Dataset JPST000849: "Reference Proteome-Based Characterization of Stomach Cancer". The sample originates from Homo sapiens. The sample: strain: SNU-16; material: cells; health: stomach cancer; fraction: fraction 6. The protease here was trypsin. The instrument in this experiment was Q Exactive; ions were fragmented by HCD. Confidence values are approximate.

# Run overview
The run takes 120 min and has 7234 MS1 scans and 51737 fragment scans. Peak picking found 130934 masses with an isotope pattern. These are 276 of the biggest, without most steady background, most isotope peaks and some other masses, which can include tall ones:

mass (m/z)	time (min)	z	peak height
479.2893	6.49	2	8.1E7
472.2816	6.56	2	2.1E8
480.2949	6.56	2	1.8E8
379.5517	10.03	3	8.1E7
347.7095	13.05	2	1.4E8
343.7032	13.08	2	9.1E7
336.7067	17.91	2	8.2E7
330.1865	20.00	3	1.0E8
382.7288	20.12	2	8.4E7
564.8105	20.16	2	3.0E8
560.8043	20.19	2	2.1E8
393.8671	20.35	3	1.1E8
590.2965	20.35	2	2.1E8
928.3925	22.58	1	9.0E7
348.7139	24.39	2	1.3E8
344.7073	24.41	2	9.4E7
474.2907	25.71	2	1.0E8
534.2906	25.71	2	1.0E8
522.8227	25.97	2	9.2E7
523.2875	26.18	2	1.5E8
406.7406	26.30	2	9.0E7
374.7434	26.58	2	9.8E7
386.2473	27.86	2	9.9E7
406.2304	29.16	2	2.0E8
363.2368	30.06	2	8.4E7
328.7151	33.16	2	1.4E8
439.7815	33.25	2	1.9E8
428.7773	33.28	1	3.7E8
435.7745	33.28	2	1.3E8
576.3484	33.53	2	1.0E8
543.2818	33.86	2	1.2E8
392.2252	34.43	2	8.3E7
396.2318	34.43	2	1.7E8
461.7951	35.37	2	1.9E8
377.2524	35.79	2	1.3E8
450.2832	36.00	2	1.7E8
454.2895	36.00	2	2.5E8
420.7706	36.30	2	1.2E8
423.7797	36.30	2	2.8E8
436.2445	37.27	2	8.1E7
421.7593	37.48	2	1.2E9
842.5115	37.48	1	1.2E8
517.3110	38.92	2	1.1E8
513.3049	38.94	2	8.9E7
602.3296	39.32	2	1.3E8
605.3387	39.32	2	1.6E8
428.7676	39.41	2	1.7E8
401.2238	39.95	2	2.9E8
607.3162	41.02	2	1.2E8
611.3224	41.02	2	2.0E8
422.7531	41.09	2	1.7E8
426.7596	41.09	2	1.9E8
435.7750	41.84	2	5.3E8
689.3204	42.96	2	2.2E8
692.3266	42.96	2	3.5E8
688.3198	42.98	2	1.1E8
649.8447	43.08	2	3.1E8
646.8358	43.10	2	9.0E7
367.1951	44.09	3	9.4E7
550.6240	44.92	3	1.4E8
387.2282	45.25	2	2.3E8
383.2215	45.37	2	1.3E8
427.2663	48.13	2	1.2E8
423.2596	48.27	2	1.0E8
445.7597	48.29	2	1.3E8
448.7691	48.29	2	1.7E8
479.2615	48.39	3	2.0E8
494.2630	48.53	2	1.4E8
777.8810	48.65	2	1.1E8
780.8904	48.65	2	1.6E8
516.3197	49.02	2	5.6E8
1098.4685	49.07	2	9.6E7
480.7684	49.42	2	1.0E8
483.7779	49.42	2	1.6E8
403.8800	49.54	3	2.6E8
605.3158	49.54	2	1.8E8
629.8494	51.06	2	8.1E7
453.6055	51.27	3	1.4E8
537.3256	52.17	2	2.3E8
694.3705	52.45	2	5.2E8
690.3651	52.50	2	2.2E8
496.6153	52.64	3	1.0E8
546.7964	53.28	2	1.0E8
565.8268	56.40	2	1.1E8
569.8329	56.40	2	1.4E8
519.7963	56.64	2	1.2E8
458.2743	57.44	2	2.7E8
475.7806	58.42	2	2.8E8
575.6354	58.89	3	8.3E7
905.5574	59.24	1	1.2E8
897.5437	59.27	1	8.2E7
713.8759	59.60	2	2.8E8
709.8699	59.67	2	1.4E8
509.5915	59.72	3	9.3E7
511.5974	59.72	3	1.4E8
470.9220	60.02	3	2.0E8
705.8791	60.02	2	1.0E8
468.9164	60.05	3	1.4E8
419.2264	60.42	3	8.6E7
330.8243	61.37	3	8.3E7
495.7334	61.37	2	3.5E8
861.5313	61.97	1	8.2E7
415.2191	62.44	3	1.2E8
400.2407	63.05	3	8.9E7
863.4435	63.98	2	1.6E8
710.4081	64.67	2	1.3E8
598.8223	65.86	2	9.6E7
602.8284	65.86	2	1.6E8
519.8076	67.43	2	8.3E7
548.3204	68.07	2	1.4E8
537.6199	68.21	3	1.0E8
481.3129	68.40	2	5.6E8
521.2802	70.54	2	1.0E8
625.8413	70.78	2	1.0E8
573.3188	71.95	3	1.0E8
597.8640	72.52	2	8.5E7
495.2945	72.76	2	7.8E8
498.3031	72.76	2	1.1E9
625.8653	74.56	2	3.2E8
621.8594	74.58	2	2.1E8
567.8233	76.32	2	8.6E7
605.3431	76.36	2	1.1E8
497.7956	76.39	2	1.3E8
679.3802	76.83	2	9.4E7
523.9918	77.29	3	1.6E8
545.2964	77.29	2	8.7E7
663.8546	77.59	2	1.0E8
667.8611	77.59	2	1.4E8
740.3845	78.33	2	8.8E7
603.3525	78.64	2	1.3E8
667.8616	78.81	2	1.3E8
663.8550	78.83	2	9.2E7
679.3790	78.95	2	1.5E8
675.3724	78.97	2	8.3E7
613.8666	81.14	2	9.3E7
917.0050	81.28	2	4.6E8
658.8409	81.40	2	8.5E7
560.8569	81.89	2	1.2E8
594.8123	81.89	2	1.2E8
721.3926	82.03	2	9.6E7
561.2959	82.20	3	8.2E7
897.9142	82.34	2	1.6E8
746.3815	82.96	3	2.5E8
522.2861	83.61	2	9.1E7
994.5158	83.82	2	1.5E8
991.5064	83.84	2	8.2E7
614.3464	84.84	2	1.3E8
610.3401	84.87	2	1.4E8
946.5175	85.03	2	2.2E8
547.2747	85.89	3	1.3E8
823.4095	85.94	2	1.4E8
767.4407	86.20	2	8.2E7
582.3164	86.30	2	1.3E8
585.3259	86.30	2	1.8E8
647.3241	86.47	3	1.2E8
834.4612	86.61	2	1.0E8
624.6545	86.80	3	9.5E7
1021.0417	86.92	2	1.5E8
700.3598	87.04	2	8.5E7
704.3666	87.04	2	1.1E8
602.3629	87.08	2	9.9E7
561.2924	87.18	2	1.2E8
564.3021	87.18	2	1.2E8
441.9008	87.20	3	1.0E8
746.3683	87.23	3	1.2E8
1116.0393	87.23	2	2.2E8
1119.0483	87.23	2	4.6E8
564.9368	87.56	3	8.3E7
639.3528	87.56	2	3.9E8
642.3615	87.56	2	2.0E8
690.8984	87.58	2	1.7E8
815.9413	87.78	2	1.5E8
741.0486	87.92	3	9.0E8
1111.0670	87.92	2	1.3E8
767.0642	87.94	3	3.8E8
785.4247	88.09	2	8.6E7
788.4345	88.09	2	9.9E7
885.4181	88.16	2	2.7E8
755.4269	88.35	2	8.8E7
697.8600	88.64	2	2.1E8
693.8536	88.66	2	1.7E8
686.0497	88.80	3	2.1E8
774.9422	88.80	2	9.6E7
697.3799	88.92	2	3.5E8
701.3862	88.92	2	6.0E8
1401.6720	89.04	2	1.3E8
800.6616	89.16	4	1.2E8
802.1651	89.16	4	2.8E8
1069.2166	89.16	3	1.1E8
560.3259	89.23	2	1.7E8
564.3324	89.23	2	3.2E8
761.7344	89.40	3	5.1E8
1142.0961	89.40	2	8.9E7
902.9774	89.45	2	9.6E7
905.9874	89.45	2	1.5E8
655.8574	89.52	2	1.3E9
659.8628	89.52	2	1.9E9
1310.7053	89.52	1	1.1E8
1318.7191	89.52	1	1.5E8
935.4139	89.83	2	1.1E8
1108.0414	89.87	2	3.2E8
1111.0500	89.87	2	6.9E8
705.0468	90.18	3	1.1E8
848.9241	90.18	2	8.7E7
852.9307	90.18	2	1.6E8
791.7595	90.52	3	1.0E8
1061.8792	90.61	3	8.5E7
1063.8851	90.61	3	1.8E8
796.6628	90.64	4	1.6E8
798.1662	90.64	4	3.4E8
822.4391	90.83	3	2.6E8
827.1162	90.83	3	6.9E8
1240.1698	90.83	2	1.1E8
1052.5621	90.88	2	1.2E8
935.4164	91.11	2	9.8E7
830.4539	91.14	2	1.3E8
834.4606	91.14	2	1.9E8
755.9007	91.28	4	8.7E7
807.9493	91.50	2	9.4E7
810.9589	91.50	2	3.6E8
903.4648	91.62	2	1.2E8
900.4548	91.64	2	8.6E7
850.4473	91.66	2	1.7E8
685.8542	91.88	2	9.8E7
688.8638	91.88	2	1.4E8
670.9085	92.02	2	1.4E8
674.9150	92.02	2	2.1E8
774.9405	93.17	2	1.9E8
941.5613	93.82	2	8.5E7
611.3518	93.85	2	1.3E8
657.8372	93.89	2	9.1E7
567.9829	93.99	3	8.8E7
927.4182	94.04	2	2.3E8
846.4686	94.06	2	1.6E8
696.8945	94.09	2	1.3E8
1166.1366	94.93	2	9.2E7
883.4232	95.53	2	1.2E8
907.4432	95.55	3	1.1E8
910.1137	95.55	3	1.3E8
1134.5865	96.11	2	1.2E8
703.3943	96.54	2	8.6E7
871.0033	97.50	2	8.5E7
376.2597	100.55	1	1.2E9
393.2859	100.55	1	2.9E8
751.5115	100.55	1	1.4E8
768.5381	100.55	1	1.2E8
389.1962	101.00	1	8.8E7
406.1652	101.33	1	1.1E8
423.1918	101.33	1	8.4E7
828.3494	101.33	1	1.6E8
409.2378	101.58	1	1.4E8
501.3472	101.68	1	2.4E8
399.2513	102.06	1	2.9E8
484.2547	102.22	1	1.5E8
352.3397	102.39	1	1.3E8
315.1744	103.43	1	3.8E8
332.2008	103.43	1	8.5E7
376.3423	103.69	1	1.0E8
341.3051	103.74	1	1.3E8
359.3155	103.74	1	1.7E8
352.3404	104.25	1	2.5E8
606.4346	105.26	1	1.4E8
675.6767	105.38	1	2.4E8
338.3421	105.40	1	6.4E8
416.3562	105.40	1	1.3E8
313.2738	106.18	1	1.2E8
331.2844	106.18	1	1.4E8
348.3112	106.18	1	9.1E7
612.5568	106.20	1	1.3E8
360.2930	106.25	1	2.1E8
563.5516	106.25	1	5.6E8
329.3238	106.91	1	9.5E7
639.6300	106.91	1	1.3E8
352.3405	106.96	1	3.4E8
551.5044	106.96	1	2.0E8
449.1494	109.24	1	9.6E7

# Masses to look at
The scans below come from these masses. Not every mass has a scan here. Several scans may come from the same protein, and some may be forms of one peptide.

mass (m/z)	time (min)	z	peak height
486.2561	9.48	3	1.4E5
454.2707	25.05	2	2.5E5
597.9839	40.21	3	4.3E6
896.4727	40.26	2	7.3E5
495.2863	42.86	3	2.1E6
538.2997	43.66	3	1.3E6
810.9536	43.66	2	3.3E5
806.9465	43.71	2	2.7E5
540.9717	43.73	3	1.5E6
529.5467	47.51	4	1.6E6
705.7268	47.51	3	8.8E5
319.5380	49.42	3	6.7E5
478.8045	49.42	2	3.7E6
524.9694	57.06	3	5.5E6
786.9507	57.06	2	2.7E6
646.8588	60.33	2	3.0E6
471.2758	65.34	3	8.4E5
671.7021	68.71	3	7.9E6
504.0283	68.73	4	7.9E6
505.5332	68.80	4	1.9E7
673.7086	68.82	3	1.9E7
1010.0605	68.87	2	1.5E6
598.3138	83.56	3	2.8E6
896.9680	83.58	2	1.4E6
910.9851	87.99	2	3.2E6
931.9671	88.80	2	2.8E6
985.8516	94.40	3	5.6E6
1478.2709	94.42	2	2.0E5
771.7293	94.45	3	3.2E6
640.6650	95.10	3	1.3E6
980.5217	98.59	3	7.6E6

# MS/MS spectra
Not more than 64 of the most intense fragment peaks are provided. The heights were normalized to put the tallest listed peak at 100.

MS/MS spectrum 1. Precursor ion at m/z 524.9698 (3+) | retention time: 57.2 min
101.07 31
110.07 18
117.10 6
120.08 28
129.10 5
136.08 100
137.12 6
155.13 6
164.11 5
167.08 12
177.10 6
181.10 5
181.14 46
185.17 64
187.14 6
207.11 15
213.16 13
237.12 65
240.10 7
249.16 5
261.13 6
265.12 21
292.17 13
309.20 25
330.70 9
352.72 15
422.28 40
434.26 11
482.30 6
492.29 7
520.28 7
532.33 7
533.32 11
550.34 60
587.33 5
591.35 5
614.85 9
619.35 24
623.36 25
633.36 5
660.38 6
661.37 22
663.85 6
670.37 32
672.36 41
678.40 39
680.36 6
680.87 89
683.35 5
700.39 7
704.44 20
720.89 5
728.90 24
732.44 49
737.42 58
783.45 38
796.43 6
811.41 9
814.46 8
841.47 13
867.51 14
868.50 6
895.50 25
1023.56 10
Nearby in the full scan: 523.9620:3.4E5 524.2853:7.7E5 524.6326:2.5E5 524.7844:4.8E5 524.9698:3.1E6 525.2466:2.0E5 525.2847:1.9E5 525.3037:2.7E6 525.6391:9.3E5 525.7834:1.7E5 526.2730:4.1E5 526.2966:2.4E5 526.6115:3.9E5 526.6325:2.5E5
Labelled peaks: y1 at 181.14, y2 at 309.20, y3 at 422.28, y4 at 550.34, y5 at 678.40, y6 at 841.47, y9++ at 623.36, y10++ at 680.87, y11++ at 737.42, b2 at 213.16, b5 at 619.35, b6 at 732.44, b7 at 895.50, b8 at 1023.56, y1-NH3 at 164.11, y2-NH3 at 292.17, y4-H2O at 532.33, y4-NH3 at 533.32, y5-NH3 at 661.37, y9-NH3++ at 614.85, y10-NH3++ at 672.36, y11-NH3++ at 728.90, a2 at 185.17, a6 at 704.44, a7 at 867.51, int(IDR[Label:13C(6)]E) at 520.28, Imm-Q at 101.07, Imm-Y at 136.08
Leading candidate: VIDR[Label:13C(6)]ELYQQLQR[Label:13C(6)]
Estimated confidence: very high, 99%
Protein: Plectin (PLEC, Q15149)

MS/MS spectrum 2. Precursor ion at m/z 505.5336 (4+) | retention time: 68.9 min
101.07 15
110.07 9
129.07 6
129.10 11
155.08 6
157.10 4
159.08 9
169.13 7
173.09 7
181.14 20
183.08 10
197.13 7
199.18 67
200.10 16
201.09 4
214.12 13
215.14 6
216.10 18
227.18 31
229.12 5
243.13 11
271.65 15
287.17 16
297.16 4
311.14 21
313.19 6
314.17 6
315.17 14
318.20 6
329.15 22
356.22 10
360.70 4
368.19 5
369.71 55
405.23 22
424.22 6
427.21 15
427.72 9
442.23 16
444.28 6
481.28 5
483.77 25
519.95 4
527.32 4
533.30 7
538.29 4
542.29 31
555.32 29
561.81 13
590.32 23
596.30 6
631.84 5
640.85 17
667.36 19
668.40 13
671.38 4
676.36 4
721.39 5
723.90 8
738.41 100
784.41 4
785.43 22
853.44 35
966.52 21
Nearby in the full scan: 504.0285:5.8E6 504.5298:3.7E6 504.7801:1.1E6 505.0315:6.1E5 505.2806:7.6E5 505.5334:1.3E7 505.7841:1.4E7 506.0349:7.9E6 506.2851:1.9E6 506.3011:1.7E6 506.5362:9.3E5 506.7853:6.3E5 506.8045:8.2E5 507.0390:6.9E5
Labelled peaks: y1 at 181.14, y2 at 318.20, y3 at 405.23, y4 at 542.29, y4++ at 271.65, y6 at 738.41, y6++ at 369.71, y7 at 853.44, y8 at 966.52, y8++ at 483.77, y9++ at 533.30, y10++ at 561.81, y11++ at 590.32, y12++ at 640.85, y13++ at 676.36, b2 at 227.18, b3 at 356.22, b5 at 555.32, b6 at 668.40, y6-NH3 at 721.39, y6-H2O++ at 360.70, y12-H2O++ at 631.84, y13-H2O++ at 667.36, y14-H2O++ at 723.90, b5-NH3 at 538.29, a2 at 199.18, a5 at 527.32, int(GV-CO) at 129.10, int(AT-H2O) at 155.08, int(GV) at 157.10, int(TG) at 159.08, int(PV-CO) at 169.13, int(AT) at 173.09, int(EA-H2O) at 183.08, int(PV) at 197.13, int(AQ) at 200.10, int(EA) at 201.09, int(GGV) at 214.12, int(LE-CO) at 215.14, int(TGG) at 216.10, int(ID) at 229.12, int(LE) at 243.13, int(EAQ-H2O) at 311.14, int(AQI) at 313.19, int(LEA) at 314.17, int(TGGV) at 315.17, int(EAQ) at 329.15, int(LEAQ) at 442.23, Imm-Q at 101.07, Imm-H at 110.07
Leading candidate: LLEAQIATGGVIDPVHSHR[Label:13C(6)]
Estimated confidence: very high, 99%
Protein: Plectin (PLEC, Q15149) (or a close relative)

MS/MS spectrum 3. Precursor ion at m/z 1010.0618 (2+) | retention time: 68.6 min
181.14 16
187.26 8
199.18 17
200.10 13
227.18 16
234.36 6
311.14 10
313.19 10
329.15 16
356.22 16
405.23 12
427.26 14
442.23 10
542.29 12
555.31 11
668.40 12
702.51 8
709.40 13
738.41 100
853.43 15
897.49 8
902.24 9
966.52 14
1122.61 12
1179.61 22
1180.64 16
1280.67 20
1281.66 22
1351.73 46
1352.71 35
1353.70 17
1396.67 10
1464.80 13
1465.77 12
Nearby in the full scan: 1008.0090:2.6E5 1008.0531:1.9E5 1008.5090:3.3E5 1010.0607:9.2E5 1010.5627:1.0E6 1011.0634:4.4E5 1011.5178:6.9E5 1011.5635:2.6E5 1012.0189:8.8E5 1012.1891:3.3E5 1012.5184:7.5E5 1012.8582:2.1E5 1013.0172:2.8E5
The same neutral mass as scan 2, in a different charge state and at about the same time. Shared peaks include scan 2's b5, b6, y1, y3, y4, y6, y7 and y8.
Labelled peaks: y1 at 181.14, y3 at 405.23, y4 at 542.29, y6 at 738.41, y7 at 853.43, y8 at 966.52, y10 at 1122.61, y12 at 1280.67, y13 at 1351.73, y14 at 1464.80, b2 at 227.18, b3 at 356.22, b4 at 427.26, b5 at 555.31, b6 at 668.40, b9 at 897.49, a2 at 199.18, int(AQ) at 200.10, int(EAQ-H2O) at 311.14, int(AQI) at 313.19, int(EAQ) at 329.15, int(LEAQ) at 442.23, y12 iso1 at 1281.66
Leading candidate: LLEAQIATGGVIDPVHSHR[Label:13C(6)]
Estimated confidence: very high, 99%
Protein: Plectin (PLEC, Q15149) (or a close relative)

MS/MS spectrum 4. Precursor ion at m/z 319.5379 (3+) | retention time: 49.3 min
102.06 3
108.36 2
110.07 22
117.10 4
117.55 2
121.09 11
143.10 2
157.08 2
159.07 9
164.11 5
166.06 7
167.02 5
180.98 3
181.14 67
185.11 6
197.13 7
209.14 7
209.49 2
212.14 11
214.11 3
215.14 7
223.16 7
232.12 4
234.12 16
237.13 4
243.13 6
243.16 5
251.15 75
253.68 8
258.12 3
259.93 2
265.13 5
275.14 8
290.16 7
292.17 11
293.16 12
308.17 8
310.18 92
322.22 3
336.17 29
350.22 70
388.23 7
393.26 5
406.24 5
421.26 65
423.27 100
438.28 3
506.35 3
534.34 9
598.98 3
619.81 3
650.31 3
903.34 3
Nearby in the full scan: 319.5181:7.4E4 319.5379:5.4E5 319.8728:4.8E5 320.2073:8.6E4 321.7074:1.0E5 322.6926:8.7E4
Labelled peaks: y1 at 181.14, y2 at 310.18, y3 at 423.27, y3++ at 212.14, b2 at 251.15, b3 at 350.22, b4 at 421.26, b5 at 534.34, y1-NH3 at 164.11, y2-H2O at 292.17, y2-NH3 at 293.16, y3-NH3 at 406.24, a2 at 223.16, a3 at 322.22, a4 at 393.26, a5 at 506.35, int(HV-CO) at 209.14, int(LE-CO) at 215.14, int(HV) at 237.13, int(LE) at 243.13, int(HVA) at 308.17, Imm-E at 102.06, Imm-H at 110.07
Leading candidate: LHVAILER[Label:13C(6)]
Estimated confidence: very high, 99%
Protein: Plectin (PLEC, Q15149)

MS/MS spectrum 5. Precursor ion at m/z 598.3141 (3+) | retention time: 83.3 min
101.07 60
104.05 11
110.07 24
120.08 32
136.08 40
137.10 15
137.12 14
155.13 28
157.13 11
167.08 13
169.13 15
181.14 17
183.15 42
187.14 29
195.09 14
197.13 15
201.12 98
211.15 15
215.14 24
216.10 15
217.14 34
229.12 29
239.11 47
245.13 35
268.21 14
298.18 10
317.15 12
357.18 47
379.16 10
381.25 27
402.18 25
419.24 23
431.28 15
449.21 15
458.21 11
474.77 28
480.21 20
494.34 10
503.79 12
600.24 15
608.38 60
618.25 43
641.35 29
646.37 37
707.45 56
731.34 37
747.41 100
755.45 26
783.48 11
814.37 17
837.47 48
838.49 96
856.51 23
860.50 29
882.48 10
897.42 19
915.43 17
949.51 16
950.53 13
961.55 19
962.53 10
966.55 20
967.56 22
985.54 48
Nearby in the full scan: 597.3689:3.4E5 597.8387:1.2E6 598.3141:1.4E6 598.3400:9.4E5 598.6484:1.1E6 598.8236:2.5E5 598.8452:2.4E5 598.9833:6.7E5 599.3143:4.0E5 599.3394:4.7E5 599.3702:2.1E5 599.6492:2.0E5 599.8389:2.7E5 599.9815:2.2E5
Labelled peaks: y1 at 155.13, y2 at 268.21, y3 at 431.28, y5 at 646.37, y6 at 747.41, y7 at 860.50, y8 at 961.55, b2 at 239.11, b3 at 402.18, b5 at 618.25, b6 at 731.34, y1-H2O at 137.12, b5-H2O at 600.24, b7-H2O at 814.37, b8-H2O at 915.43, b8-H2O++ at 458.21, int(TSQ) at 317.15, int(SQY) at 379.16, int(TSQY) at 480.21, Imm-Q at 101.07, Imm-H at 110.07, Imm-Y at 136.08
Leading candidate: THYSELTTLTSQYIK[Label:13C(6)15N(2)]
Estimated confidence: very high, 99%
Protein: Plectin (PLEC, Q15149)

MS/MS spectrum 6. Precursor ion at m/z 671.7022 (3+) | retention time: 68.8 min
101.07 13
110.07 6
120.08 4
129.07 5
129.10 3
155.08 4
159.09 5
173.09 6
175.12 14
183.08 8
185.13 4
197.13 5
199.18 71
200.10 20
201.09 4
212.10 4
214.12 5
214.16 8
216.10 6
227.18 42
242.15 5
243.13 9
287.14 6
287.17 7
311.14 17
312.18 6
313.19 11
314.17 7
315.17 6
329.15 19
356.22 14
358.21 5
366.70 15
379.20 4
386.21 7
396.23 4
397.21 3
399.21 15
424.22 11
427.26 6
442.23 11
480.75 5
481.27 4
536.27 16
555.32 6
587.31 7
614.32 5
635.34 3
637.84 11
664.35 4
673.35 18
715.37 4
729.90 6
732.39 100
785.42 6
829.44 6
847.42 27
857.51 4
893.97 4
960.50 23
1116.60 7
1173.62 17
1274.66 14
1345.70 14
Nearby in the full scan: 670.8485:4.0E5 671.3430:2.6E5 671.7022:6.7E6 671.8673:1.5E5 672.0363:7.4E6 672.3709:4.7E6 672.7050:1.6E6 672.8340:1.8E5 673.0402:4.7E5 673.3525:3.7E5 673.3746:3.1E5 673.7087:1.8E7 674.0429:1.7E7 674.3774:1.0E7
Compared with scan 2, the neutral mass is about 6.02 Da lighter. Recurring here: scan 2's b2, b3 and b5. Shifted by that mass: scan 2's y1 to 175.12, y2 to 312.18, y3 to 399.21, y4 to 536.27, y6 to 732.39.
Labelled peaks: y1 at 175.12, y2 at 312.18, y3 at 399.21, y4 at 536.27, y5 at 635.34, y6 at 732.39, y6++ at 366.70, y7 at 847.42, y7++ at 424.22, y8 at 960.50, y8++ at 480.75, y10 at 1116.60, y11 at 1173.62, y11++ at 587.31, y12 at 1274.66, y12++ at 637.84, y13 at 1345.70, y13++ at 673.35, y14++ at 729.90, y16++ at 829.44, y17++ at 893.97, b2 at 227.18, b3 at 356.22, b4 at 427.26, b5 at 555.32, y6-NH3 at 715.37, y13-H2O++ at 664.35, y15-NH3++ at 785.42, a2 at 199.18, int(AT-H2O) at 155.08, int(AT) at 173.09, int(EA-H2O) at 183.08, int(IA) at 185.13, int(PV) at 197.13, int(AQ) at 200.10, int(EA) at 201.09, int(GGV) at 214.12, int(QI-CO) at 214.16, int(TGG) at 216.10, int(QI) at 242.15, int(LE) at 243.13, int(ATGG) at 287.14, int(EAQ-H2O) at 311.14, int(AQI) at 313.19, int(LEA) at 314.17, int(TGGV) at 315.17, int(EAQ) at 329.15, int(LEAQ) at 442.23, Imm-Q at 101.07, Imm-H at 110.07
Leading candidate: LLEAQIATGGVIDPVHSHR
Estimated confidence: very high, 99%
Protein: Plectin (PLEC, Q15149) (or a close relative)

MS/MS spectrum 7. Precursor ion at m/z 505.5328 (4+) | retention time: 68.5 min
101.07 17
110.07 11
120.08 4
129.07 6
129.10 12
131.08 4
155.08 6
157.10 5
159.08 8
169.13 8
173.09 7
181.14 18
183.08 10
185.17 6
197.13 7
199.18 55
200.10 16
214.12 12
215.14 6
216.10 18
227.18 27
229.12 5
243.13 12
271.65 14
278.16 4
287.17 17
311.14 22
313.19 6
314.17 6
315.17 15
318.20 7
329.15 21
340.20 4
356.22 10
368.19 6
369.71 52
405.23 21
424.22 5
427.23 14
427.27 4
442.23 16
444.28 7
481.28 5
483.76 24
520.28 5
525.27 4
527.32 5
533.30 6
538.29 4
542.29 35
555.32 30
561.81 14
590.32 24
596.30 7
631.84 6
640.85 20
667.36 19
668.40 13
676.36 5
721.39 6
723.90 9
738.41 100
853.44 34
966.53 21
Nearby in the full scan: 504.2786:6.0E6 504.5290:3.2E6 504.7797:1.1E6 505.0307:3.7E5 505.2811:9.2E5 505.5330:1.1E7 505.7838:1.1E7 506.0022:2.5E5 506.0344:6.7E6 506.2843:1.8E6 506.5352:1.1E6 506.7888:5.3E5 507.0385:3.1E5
The same precursor as scan 2 and at about the same time. Shared peaks include scan 2's y7, y8, y8++, y9++, y10++, y11++, y12++ and y13++.
Labelled peaks: y1 at 181.14, y2 at 318.20, y3 at 405.23, y4 at 542.29, y4++ at 271.65, y6 at 738.41, y6++ at 369.71, y7 at 853.44, y7++ at 427.23, y8 at 966.53, y8++ at 483.76, y9++ at 533.30, y10++ at 561.81, y11++ at 590.32, y12++ at 640.85, y13++ at 676.36, b2 at 227.18, b3 at 356.22, b5 at 555.32, b6 at 668.40, y4-NH3 at 525.27, y6-NH3 at 721.39, y12-H2O++ at 631.84, y13-H2O++ at 667.36, y14-H2O++ at 723.90, b5-NH3 at 538.29, a2 at 199.18, a5 at 527.32, int(GV-CO) at 129.10, int(TG-CO) at 131.08, int(AT-H2O) at 155.08, int(GV) at 157.10, int(TG) at 159.08, int(PV-CO) at 169.13, int(AT) at 173.09, int(PV) at 197.13, int(AQ) at 200.10, int(GGV) at 214.12, int(LE-CO) at 215.14, int(TGG) at 216.10, int(ID) at 229.12, int(LE) at 243.13, int(EAQ-H2O) at 311.14, int(AQI) at 313.19, int(LEA) at 314.17, int(TGGV) at 315.17, int(EAQ) at 329.15, int(LEAQ) at 442.23, Imm-Q at 101.07, Imm-H at 110.07
Leading candidate: LLEAQIATGGVIDPVHSHR[Label:13C(6)]
Estimated confidence: very high, 99%
Protein: Plectin (PLEC, Q15149) (or a close relative)

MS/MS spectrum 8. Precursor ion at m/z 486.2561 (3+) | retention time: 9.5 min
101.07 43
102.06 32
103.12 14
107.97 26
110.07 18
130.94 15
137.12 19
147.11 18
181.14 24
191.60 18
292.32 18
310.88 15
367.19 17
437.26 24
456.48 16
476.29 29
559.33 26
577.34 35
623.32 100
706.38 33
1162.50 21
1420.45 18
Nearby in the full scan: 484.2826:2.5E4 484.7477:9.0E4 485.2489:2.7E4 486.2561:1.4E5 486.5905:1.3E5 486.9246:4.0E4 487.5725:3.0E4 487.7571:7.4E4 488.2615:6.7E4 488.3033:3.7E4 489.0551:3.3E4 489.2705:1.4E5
Labelled peaks: y1 at 181.14, y3 at 437.26, y5 at 623.32, b4 at 476.29, b5 at 577.34, b6 at 706.38, y6-H2O++ at 367.19, b5-H2O at 559.33, Imm-Q at 101.07, Imm-E at 102.06
Leading candidate: LR[Label:13C(6)]AETEQGEQQR[Label:13C(6)]
Estimated confidence: very high, 99%
Protein: Plectin (PLEC, Q15149)

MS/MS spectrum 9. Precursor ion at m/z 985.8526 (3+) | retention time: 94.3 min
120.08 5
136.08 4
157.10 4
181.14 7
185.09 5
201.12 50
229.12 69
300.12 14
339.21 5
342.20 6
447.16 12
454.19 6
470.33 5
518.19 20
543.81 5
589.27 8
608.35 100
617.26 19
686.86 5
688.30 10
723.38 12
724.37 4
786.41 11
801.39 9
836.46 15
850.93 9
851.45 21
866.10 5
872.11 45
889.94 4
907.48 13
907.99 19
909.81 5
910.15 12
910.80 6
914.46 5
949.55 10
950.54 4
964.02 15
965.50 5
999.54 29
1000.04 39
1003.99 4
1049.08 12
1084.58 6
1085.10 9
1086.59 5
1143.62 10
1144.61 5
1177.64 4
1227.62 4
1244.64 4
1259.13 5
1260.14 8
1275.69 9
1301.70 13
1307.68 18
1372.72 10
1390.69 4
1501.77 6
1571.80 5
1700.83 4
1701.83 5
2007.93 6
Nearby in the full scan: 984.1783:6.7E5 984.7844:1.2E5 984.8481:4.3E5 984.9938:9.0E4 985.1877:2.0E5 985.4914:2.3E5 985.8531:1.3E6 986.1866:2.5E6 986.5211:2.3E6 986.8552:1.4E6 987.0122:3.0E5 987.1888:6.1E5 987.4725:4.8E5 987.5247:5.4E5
Labelled peaks: y1 at 181.14, y3 at 339.21, y6 at 608.35, y7 at 723.38, y8 at 836.46, y9 at 949.55, y10 at 1086.59, y10++ at 543.81, y11 at 1143.62, y13 at 1301.70, y14 at 1372.72, y14++ at 686.86, y16 at 1571.80, y16++ at 786.41, y17 at 1700.83, y17++ at 850.93, y18++ at 907.48, y19++ at 964.02, y20++ at 999.54, y21++ at 1049.08, y22++ at 1084.58, y25++ at 1259.13, y26++ at 1307.68, y26+++ at 872.11, y27+++ at 909.81, b2 at 229.12, b3 at 342.20, b20++ at 1003.99, y12-NH3 at 1227.62, b10-CH4SO at 965.50, a2 at 201.12, int(PS-CO) at 157.10, int(PS) at 185.09, int(PSD) at 300.12, int(PSDM[Oxidation]) at 447.16, int(PSDM[Oxidation]A) at 518.19, int(PSDM[Oxidation]AV) at 617.26, y18++ iso1 at 907.99, y20++ iso1 at 1000.04, y17 iso1 at 1701.83
Leading candidate: DLLPSDM[Oxidation]AVALLEAQAGTGHIIDPATSAR[Label:13C(6)]
Estimated confidence: very high, 99%
Protein: Plectin (PLEC, Q15149)

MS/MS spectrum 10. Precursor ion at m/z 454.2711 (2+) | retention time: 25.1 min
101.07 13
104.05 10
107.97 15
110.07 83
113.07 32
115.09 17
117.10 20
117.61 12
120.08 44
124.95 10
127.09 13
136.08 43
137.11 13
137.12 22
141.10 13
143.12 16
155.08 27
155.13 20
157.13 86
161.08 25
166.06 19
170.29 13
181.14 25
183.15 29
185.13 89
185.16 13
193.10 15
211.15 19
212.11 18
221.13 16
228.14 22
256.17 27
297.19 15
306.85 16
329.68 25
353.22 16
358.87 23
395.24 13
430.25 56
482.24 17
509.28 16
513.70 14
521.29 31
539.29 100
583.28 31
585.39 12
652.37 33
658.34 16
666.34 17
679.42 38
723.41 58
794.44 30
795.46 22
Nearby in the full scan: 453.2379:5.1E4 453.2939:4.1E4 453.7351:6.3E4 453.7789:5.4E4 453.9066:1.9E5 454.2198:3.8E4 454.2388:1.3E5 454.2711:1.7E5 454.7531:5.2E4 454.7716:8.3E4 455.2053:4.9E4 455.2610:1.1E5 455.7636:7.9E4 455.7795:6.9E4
Labelled peaks: y1 at 181.14, y3 at 353.22, y5 at 539.29, y6 at 652.37, y7 at 723.41, y8 at 794.44, b2 at 185.13, b3 at 256.17, y5-H2O at 521.29, a2 at 157.13
Leading candidate: LAAIGEATR[Label:13C(6)]
Estimated confidence: very high, 99%
Protein: Plectin (PLEC, Q15149)

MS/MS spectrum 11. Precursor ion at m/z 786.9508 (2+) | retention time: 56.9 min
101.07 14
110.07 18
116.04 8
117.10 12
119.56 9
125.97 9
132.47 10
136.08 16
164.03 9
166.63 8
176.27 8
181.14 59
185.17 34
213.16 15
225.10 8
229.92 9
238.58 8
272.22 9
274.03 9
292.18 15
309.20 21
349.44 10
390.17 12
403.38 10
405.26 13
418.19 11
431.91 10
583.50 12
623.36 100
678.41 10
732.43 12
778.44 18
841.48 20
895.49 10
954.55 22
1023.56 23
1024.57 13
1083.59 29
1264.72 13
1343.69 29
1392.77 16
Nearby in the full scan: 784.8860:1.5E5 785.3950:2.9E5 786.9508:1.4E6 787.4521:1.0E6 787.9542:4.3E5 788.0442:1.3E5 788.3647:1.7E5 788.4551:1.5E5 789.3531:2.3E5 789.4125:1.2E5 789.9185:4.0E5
The same neutral mass as scan 1, at another charge and at about the same time. Shared peaks include scan 1's b6, b7, b8, y1, y2, y5, y6 and y9++.
Labelled peaks: y1 at 181.14, y2 at 309.20, y5 at 678.41, y6 at 841.48, y7 at 954.55, y8 at 1083.59, y9++ at 623.36, b2 at 213.16, b6 at 732.43, b7 at 895.49, b8 at 1023.56, b10 at 1264.72, b11 at 1392.77, y2-NH3 at 292.18, y3-NH3 at 405.26, a2 at 185.17, prec-NH3++ at 778.44, Imm-Q at 101.07, Imm-Y at 136.08
Leading candidate: VIDR[Label:13C(6)]ELYQQLQR[Label:13C(6)]
Estimated confidence: very high, 99%
Protein: Plectin (PLEC, Q15149)

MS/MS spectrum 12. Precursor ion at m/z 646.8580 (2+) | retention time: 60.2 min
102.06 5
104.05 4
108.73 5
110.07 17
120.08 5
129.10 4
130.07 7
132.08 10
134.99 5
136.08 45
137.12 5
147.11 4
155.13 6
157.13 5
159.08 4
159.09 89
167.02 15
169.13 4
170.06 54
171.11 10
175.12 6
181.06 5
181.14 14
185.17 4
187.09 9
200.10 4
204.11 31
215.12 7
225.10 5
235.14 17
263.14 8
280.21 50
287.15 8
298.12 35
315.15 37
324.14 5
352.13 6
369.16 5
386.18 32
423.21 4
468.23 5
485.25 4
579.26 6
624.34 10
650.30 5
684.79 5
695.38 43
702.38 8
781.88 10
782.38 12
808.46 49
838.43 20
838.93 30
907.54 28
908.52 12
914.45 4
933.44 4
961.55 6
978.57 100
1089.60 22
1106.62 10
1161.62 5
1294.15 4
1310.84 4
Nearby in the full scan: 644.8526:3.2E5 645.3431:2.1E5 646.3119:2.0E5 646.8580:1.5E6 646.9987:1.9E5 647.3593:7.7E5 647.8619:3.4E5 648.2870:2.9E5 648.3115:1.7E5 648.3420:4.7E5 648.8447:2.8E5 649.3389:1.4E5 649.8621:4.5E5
Labelled peaks: y1 at 181.14, y2 at 280.21, y5 at 624.34, y6 at 695.38, y7 at 808.46, y8 at 907.54, y9 at 978.57, b2 at 315.15, b3 at 386.18, b4 at 485.25, y10-NH3 at 1089.60, b2-NH3 at 298.12, b3-NH3 at 369.16, a2 at 287.15, int(AV) at 171.11, int(QA) at 200.10, Imm-W at 159.09
Leading candidate: WQAVLAQTDVR[Label:13C(6)]
Estimated confidence: very high, 99%
Protein: Plectin (PLEC, Q15149)

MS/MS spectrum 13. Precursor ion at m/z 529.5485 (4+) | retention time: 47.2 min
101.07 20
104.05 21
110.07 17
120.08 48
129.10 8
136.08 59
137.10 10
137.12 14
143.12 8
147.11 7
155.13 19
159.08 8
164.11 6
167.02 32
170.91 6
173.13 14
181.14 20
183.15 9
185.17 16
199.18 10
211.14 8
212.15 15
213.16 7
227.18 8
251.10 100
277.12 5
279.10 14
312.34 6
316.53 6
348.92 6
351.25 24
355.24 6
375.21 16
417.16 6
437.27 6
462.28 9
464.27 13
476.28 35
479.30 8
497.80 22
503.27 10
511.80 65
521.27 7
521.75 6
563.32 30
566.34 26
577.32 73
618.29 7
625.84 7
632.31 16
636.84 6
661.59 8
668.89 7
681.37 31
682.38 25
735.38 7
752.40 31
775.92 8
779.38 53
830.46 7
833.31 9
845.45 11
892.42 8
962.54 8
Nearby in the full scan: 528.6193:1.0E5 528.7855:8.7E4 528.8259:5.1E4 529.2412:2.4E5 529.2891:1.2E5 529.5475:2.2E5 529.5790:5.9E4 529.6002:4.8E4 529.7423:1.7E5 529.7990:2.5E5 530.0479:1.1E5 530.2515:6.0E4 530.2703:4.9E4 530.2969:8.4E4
Labelled peaks: y1 at 181.14, y3 at 351.25, y4 at 479.30, y5 at 566.34, y6 at 681.37, y7 at 752.40, y9 at 962.54, b7++ at 476.28, b8++ at 511.80, b9++ at 577.32, b10++ at 625.84, y1-NH3 at 164.11, y4-NH3 at 462.28, y7-NH3 at 735.38, Imm-Q at 101.07, Imm-M at 104.05
Leading candidate: R[Label:13C(6)]R[Label:13C(6)]QEQIQAMPLADSQAVR[Label:13C(6)]
Estimated confidence: very high, 99%
Protein: Plectin (PLEC, Q15149)

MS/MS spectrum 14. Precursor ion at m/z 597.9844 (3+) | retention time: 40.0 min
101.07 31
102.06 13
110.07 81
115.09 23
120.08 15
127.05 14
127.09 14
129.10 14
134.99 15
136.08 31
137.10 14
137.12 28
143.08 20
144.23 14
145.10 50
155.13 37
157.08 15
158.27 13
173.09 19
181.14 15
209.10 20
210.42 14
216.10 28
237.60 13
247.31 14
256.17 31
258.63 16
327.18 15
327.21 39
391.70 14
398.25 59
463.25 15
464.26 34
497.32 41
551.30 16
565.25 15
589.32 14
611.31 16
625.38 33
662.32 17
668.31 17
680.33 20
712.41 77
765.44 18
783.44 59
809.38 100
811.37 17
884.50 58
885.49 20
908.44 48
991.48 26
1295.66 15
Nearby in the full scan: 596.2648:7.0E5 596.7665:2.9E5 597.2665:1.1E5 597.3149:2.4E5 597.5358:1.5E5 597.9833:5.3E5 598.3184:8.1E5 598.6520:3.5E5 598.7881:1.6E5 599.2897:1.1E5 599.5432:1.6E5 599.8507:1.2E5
Labelled peaks: y1 at 155.13, y2 at 256.17, y3 at 327.21, y4 at 398.25, y5 at 497.32, y6 at 625.38, y7 at 712.41, y8 at 783.44, y9 at 884.50, b2 at 143.08, b5 at 464.26, b6 at 551.30, b7 at 680.33, b8 at 809.38, b9 at 908.44, y1-H2O at 137.12, y8-H2O at 765.44, b7-H2O at 662.32, b10-H2O at 991.48, a2 at 115.09, int(TA-CO) at 145.10, int(TA) at 173.09, int(AH) at 209.10, int(SQ) at 216.10, Imm-Q at 101.07, Imm-E at 102.06, Imm-H at 110.07
Leading candidate: AALAHSEEVTASQVAATK[Label:13C(6)15N(2)]
Estimated confidence: very high, 99%
Protein: Plectin (PLEC, Q15149)

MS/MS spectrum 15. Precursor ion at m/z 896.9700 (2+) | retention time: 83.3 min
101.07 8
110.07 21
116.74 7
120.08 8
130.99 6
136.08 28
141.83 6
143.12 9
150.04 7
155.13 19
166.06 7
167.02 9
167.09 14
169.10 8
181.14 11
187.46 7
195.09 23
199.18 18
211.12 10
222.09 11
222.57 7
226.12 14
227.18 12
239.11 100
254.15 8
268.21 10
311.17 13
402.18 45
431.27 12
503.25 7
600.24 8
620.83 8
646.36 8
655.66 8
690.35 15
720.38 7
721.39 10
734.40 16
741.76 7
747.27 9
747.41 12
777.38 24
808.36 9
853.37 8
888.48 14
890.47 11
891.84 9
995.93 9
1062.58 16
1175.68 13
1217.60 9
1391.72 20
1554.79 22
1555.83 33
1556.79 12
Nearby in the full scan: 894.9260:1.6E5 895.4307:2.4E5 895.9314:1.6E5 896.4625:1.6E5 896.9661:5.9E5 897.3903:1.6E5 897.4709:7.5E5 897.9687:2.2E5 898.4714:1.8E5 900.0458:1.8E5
The same neutral mass as scan 5, in a different charge state and at about the same time. Recurring here: that scan's b2, b3, y1, y2, y3, y5 and y6.
Labelled peaks: y1 at 155.13, y2 at 268.21, y3 at 431.27, y5 at 646.36, y6 at 747.41, y9 at 1062.58, y10 at 1175.68, y13 at 1554.79, b2 at 239.11, b3 at 402.18, b5-H2O at 600.24, a2 at 211.12, Imm-Q at 101.07, Imm-H at 110.07, Imm-Y at 136.08
Leading candidate: THYSELTTLTSQYIK[Label:13C(6)15N(2)]
Estimated confidence: very high, 99%
Protein: Plectin (PLEC, Q15149)

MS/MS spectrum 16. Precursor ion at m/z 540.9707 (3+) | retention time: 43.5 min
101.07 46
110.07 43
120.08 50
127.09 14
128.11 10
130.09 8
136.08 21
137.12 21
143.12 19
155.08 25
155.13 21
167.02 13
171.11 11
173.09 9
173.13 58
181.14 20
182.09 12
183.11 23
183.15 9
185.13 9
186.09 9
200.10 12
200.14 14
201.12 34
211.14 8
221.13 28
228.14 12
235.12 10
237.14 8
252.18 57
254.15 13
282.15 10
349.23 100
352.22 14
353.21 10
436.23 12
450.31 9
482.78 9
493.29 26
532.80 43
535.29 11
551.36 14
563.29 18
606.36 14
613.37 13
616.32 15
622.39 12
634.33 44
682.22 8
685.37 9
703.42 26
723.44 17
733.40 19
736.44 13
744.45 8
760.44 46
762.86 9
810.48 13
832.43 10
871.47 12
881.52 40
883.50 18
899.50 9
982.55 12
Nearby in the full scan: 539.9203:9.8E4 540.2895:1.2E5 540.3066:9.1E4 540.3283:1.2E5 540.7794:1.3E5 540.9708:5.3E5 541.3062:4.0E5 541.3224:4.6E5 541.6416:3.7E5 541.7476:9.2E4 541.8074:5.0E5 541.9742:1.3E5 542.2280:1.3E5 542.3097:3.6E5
Labelled peaks: y1 at 155.13, y2 at 252.18, y3 at 349.23, y5 at 493.29, y6 at 606.36, y7 at 703.42, y7++ at 352.22, y8 at 760.44, b5 at 563.29, b5++ at 282.15, b6 at 634.33, b7 at 733.40, b14++ at 685.37, y1-H2O at 137.12, y9-NH3 at 871.47, b6-H2O at 616.32, a2 at 171.11, prec-NH3+++ at 535.29, int(HVQA) at 436.23, Imm-Q at 101.07, Imm-H at 110.07
Leading candidate: TPHVQAVQGPLGSPPK[Label:13C(6)15N(2)]
Estimated confidence: very high, 99%
Protein: Plectin (PLEC, Q15149)

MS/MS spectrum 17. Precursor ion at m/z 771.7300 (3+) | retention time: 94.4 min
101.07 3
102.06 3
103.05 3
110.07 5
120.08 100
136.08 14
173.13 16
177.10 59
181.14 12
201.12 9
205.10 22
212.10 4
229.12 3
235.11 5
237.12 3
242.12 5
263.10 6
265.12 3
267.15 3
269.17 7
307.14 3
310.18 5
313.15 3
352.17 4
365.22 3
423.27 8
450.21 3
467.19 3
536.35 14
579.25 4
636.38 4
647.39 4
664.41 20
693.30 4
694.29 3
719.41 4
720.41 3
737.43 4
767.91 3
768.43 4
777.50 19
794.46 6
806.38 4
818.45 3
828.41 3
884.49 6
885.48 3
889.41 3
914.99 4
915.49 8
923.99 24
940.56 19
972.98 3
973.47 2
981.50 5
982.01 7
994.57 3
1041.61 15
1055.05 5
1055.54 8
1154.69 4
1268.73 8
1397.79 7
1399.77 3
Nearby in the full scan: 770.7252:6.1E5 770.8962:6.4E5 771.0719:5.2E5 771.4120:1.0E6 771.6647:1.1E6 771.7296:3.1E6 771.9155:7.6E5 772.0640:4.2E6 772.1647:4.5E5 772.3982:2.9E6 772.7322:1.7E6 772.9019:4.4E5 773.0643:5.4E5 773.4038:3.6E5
Labelled peaks: y1 at 181.14, y2 at 310.18, y3 at 423.27, y4 at 536.35, y5 at 664.41, y6 at 777.50, y7 at 940.56, y8 at 1041.61, y9 at 1154.69, y10 at 1268.73, y11 at 1397.79, y12++ at 767.91, y13++ at 818.45, y15++ at 923.99, y16++ at 981.50, y17++ at 1055.05, b2 at 205.10, b3 at 352.17, b4 at 467.19, b15++ at 889.41, y5-NH3 at 647.39, y15-H2O++ at 914.99, y15-NH3++ at 915.49, a2 at 177.10, int(PN) at 212.10, int(FD-CO) at 235.11, int(TY-CO) at 237.12, int(FD) at 263.10, int(TY) at 265.12, int(PNT) at 313.15, int(PNTH) at 450.21, int(PNTHE) at 579.25, int(PNTHEN) at 693.30, Imm-Q at 101.07, Imm-E at 102.06, Imm-H at 110.07, Imm-F at 120.08, Imm-Y at 136.08, y16++ iso1 at 982.01, y17++ iso1 at 1055.54
Leading candidate: GFFDPNTHENLTYLQLLER[Label:13C(6)]
Estimated confidence: very high, 99%
Protein: Plectin (PLEC, Q15149) (or a close relative)

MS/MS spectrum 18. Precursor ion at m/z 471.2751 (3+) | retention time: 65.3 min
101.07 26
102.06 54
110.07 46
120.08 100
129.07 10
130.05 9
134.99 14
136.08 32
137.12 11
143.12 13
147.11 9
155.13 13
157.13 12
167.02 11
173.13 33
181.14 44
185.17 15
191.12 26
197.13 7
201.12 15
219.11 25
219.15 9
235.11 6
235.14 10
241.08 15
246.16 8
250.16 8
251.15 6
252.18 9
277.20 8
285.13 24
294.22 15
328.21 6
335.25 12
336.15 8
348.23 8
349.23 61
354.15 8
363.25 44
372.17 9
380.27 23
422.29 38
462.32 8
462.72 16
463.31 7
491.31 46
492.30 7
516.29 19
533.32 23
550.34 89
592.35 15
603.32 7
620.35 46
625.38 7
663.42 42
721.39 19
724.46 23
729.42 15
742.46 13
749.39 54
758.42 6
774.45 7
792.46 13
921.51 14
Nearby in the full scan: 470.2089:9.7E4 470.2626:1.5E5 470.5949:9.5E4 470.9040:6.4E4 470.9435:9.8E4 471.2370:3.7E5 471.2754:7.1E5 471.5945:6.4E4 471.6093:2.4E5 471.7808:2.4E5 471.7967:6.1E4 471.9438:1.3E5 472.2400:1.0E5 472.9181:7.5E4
Labelled peaks: y1 at 181.14, y2 at 294.22, y3 at 422.29, y4 at 550.34, y5 at 663.42, y7 at 921.51, b2 at 250.16, b3 at 363.25, b4 at 491.31, b4++ at 246.16, b5 at 620.35, b6 at 749.39, y2-NH3 at 277.20, y4-NH3 at 533.32, y6-H2O at 774.45, y8-H2O++ at 516.29, b5-NH3 at 603.32, a3 at 335.25, a4 at 463.31, a5 at 592.35, Imm-Q at 101.07, Imm-E at 102.06
Leading candidate: R[Label:13C(6)]SIQEELQQLR[Label:13C(6)]
Estimated confidence: very high, 99%
Protein: Plectin (PLEC, Q15149)

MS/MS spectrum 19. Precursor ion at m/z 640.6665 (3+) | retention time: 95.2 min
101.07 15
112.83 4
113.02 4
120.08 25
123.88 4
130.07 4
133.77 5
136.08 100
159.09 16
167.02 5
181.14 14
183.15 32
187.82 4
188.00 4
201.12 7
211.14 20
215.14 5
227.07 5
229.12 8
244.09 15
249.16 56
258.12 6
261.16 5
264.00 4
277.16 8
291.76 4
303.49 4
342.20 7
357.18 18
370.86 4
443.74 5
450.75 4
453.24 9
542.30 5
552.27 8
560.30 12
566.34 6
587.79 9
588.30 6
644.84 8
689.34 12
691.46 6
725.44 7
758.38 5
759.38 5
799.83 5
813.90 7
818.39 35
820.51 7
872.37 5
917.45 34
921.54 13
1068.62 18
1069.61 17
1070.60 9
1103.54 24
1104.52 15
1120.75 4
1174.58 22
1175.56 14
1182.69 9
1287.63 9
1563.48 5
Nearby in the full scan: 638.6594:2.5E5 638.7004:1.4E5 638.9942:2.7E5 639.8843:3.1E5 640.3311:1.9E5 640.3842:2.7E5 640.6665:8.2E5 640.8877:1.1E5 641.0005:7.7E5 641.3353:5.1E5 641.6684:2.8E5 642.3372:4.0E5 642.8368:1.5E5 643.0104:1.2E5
Labelled peaks: y1 at 181.14, y4 at 560.30, y5 at 689.34, y6 at 818.39, y7 at 917.45, y8 at 1103.54, y8++ at 552.27, y9 at 1174.58, y9++ at 587.79, y10 at 1287.63, y12++ at 758.38, b2 at 277.16, y13-NH3++ at 813.90, a2 at 249.16, int(DL-CO) at 201.12, int(DL) at 229.12, int(QD) at 244.09, int(AW) at 258.12, int(DLL) at 342.20, int(LQD) at 357.18, Imm-Q at 101.07, Imm-Y at 136.08, Imm-W at 159.09
Leading candidate: YLQDLLAWVEENQHR[Label:13C(6)]
Estimated confidence: very high, 99%
Protein: Plectin (PLEC, Q15149)

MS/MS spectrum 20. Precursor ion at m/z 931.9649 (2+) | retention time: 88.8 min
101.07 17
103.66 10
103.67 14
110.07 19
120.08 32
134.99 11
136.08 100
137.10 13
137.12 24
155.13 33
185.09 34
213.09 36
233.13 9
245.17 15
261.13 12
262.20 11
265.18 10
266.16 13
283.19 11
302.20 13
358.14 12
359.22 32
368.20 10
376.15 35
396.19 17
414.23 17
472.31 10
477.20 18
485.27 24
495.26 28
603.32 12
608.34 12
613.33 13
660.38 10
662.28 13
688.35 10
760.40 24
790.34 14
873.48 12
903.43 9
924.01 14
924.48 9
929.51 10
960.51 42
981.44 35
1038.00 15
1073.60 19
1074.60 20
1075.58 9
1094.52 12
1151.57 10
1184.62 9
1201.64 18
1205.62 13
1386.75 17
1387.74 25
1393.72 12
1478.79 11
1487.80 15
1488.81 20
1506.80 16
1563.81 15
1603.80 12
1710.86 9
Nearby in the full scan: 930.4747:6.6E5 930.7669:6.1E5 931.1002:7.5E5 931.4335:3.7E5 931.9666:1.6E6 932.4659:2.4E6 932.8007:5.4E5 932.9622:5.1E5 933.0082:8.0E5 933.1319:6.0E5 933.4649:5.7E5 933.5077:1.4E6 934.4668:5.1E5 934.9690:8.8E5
Labelled peaks: y1 at 155.13, y2 at 283.19, y3 at 414.23, y4 at 485.27, y5 at 613.33, y6 at 760.40, y7 at 873.48, y8 at 960.51, y9 at 1073.60, y10 at 1201.64, y12 at 1386.75, y13 at 1487.80, b2 at 213.09, b3 at 376.15, b4 at 477.20, b6 at 662.28, b7 at 790.34, b8 at 903.43, y1-H2O at 137.12, y2-H2O at 265.18, y2-NH3 at 266.16, y10-NH3 at 1184.62, b3-H2O at 358.14, a2 at 185.09, int(PY-CO) at 233.13, int(PY) at 261.13, Imm-Q at 101.07, Imm-F at 120.08, Imm-Y at 136.08, y9 iso1 at 1074.60, y13 iso1 at 1488.81
Leading candidate: DPYTGQQISLFQAMQK[Label:13C(6)15N(2)]
Estimated confidence: very high, 99%
Protein: Plectin (PLEC, Q15149) (or a close relative)

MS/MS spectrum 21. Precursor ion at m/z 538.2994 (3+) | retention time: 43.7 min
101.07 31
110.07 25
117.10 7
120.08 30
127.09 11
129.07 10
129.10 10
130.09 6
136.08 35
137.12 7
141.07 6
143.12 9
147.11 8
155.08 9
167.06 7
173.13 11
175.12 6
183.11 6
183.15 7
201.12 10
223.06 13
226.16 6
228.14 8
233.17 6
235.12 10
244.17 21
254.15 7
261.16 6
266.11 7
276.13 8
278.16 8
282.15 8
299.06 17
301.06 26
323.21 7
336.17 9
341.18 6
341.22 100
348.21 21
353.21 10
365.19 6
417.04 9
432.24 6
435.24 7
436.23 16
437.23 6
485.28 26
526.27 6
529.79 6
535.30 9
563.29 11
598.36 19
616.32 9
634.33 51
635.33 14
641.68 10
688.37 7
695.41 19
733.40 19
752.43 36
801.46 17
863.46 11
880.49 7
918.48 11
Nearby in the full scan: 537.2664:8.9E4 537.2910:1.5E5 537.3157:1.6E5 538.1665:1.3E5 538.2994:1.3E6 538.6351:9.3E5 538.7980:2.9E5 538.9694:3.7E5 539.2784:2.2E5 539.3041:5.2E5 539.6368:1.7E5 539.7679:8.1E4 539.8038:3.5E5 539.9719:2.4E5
Against scan 16, this peptide measures about 8.01 Da lighter. Shared peaks include that scan's b5, b5++, b6 and b7. Shifted by that mass: scan 16's y1 to 147.11, y2 to 244.17, y3 to 341.22, y5 to 485.28, y6 to 598.36.
Labelled peaks: y1 at 147.11, y2 at 244.17, y3 at 341.22, y5 at 485.28, y6 at 598.36, y7 at 695.41, y7++ at 348.21, y8 at 752.43, y9 at 880.49, b3 at 336.17, b4 at 435.24, b5 at 563.29, b5++ at 282.15, b6 at 634.33, b7 at 733.40, b9 at 918.48, y1-H2O at 129.10, y1-NH3 at 130.09, y2-H2O at 226.16, y3-H2O at 323.21, y9-NH3 at 863.46, b6-H2O at 616.32, a5 at 535.30, int(GP-CO) at 127.09, int(GP) at 155.08, int(VQ) at 228.14, int(PH) at 235.12, int(HVQ) at 365.19, int(HVQA) at 436.23, Imm-Q at 101.07, Imm-H at 110.07
Leading candidate: TPHVQAVQGPLGSPPK
Estimated confidence: very high, 99%
Protein: Plectin (PLEC, Q15149)

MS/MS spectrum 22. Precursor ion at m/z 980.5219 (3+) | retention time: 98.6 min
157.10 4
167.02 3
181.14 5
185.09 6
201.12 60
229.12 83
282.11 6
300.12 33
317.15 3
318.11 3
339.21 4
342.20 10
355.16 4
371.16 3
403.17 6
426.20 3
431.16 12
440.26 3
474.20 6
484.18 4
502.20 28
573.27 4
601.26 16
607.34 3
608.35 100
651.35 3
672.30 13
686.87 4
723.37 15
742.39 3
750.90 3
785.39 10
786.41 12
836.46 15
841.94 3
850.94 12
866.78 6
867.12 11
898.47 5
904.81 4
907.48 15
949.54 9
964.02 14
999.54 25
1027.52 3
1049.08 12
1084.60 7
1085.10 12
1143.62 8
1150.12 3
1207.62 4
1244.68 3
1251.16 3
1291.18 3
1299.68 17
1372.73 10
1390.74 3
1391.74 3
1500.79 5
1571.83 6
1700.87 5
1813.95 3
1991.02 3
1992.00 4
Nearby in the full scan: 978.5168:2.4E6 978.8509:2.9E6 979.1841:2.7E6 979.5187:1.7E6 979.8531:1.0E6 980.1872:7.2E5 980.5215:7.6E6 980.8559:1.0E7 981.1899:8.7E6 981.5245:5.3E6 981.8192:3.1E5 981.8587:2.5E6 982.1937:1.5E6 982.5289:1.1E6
Compared with scan 9, this peptide measures about 15.99 Da lighter. Shared peaks include scan 9's y16++, y17, y17++, y18++, y19++, y20++, y21++ and y22++. Shifted by that mass, divided by the ion's charge: that scan's y26++ to 1299.68, y26+++ to 866.78.
Labelled peaks: y1 at 181.14, y3 at 339.21, y4 at 440.26, y6 at 608.35, y7 at 723.37, y8 at 836.46, y9 at 949.54, y11 at 1143.62, y12 at 1244.68, y13++ at 651.35, y14 at 1372.73, y14++ at 686.87, y15 at 1500.79, y15++ at 750.90, y16 at 1571.83, y16++ at 786.41, y17 at 1700.87, y17++ at 850.94, y18 at 1813.95, y18++ at 907.48, y19++ at 964.02, y20++ at 999.54, y21++ at 1049.08, y22++ at 1084.60, y23++ at 1150.12, y24++ at 1207.62, y26++ at 1299.68, y26+++ at 866.78, b2 at 229.12, b3 at 342.20, y15-NH3++ at 742.39, y17-H2O++ at 841.94, y18-H2O++ at 898.47, a2 at 201.12, int(PS-CO) at 157.10, int(PS) at 185.09, int(PSD-H2O) at 282.11, int(PSD) at 300.12, int(DMA) at 318.11, int(PSDM) at 431.16, int(PSDMA) at 502.20, int(PSDMAV) at 601.26, y26+++ iso1 at 867.12, y22++ iso1 at 1085.10
Leading candidate: DLLPSDMAVALLEAQAGTGHIIDPATSAR[Label:13C(6)]
Estimated confidence: high, 90%
Protein: Plectin (PLEC, Q15149)

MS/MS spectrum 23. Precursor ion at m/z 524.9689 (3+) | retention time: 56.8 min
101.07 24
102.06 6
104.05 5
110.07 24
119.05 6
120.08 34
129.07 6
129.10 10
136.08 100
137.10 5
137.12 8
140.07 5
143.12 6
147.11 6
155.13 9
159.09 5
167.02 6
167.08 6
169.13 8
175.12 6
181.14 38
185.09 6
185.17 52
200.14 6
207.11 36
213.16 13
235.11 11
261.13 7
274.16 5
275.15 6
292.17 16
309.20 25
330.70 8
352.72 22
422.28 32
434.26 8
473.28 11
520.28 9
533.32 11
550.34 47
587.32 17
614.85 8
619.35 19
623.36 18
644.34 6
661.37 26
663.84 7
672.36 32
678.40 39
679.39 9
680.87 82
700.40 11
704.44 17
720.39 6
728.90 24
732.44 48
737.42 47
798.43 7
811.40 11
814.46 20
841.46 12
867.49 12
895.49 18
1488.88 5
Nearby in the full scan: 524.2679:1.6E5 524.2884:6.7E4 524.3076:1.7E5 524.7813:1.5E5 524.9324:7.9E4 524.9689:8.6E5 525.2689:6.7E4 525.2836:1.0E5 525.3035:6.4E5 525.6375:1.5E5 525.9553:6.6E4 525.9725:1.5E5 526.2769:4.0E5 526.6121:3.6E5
Same neutral mass as scan 11, in a different charge state and at about the same time. Shared peaks include scan 11's b2, b6, b7, y1, y2, y5, y6 and y9++.
Labelled peaks: y1 at 181.14, y2 at 309.20, y3 at 422.28, y4 at 550.34, y5 at 678.40, y6 at 841.46, y9++ at 623.36, y10++ at 680.87, y11++ at 737.42, b2 at 213.16, b5 at 619.35, b6 at 732.44, b7 at 895.49, y2-NH3 at 292.17, y4-NH3 at 533.32, y5-NH3 at 661.37, y9-NH3++ at 614.85, y10-NH3++ at 672.36, y11-NH3++ at 728.90, b4-NH3 at 473.28, a2 at 185.17, a6 at 704.44, int(IDR[Label:13C(6)]E) at 520.28, Imm-Q at 101.07, Imm-E at 102.06, Imm-Y at 136.08
Leading candidate: VIDR[Label:13C(6)]ELYQQLQR[Label:13C(6)]
Estimated confidence: very high, 99%
Protein: Plectin (PLEC, Q15149)

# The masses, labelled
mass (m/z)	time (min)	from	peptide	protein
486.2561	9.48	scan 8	LR[Label:13C(6)]AETEQGEQQR[Label:13C(6)]	PLEC
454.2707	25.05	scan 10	LAAIGEATR[Label:13C(6)]	PLEC
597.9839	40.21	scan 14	AALAHSEEVTASQVAATK[Label:13C(6)15N(2)]	PLEC
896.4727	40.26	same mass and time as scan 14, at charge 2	AALAHSEEVTASQVAATK[Label:13C(6)15N(2)]	PLEC
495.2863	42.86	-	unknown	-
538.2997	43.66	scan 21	TPHVQAVQGPLGSPPK	PLEC
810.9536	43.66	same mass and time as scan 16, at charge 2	TPHVQAVQGPLGSPPK[Label:13C(6)15N(2)]	PLEC
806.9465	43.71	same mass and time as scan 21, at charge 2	TPHVQAVQGPLGSPPK	PLEC
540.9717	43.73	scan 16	TPHVQAVQGPLGSPPK[Label:13C(6)15N(2)]	PLEC
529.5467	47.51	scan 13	R[Label:13C(6)]R[Label:13C(6)]QEQIQAMPLADSQAVR[Label:13C(6)]	PLEC
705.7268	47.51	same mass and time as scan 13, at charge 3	R[Label:13C(6)]R[Label:13C(6)]QEQIQAMPLADSQAVR[Label:13C(6)]	PLEC
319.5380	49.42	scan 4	LHVAILER[Label:13C(6)]	PLEC
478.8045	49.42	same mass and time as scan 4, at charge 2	LHVAILER[Label:13C(6)]	PLEC
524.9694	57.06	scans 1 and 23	VIDR[Label:13C(6)]ELYQQLQR[Label:13C(6)]	PLEC
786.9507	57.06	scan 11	VIDR[Label:13C(6)]ELYQQLQR[Label:13C(6)]	PLEC
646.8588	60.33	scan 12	WQAVLAQTDVR[Label:13C(6)]	PLEC
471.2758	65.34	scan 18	R[Label:13C(6)]SIQEELQQLR[Label:13C(6)]	PLEC
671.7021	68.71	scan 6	LLEAQIATGGVIDPVHSHR	PLEC (or a close relative)
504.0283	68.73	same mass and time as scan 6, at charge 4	LLEAQIATGGVIDPVHSHR	PLEC (or a close relative)
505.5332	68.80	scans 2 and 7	LLEAQIATGGVIDPVHSHR[Label:13C(6)]	PLEC (or a close relative)
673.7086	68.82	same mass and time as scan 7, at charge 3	LLEAQIATGGVIDPVHSHR[Label:13C(6)]	PLEC (or a close relative)
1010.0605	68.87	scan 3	LLEAQIATGGVIDPVHSHR[Label:13C(6)]	PLEC (or a close relative)
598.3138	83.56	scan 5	THYSELTTLTSQYIK[Label:13C(6)15N(2)]	PLEC
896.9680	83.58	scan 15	THYSELTTLTSQYIK[Label:13C(6)15N(2)]	PLEC
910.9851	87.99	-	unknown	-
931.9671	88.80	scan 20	DPYTGQQISLFQAMQK[Label:13C(6)15N(2)]	PLEC (or a close relative)
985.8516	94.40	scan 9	DLLPSDM[Oxidation]AVALLEAQAGTGHIIDPATSAR[Label:13C(6)]	PLEC
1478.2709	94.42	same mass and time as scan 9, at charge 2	DLLPSDM[Oxidation]AVALLEAQAGTGHIIDPATSAR[Label:13C(6)]	PLEC
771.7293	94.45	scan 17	GFFDPNTHENLTYLQLLER[Label:13C(6)]	PLEC (or a close relative)
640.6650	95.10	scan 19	YLQDLLAWVEENQHR[Label:13C(6)]	PLEC
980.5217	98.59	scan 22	DLLPSDMAVALLEAQAGTGHIIDPATSAR[Label:13C(6)]	PLEC

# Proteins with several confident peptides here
- Scans 1, 2, 3, 4, 5, 6, 7, 8, 9, 10, 11, 12, 13, 14, 15, 16, 17, 18, 19, 20, 21, 22 and 23: 15 peptides of Plectin (PLEC, Q15149). These scans cover residues 113-128, 510-517, 661-675, 1325-1335, 1365-1382, 1458-1472, 1553-1563, 1855-1866, 1976-1984, 2744-2761, 2916-2931, 2942-2960, 2989-3007, 3128-3139 and 3184-3212 of its 4684 residues. 3 of the peptides could also come from a close relative.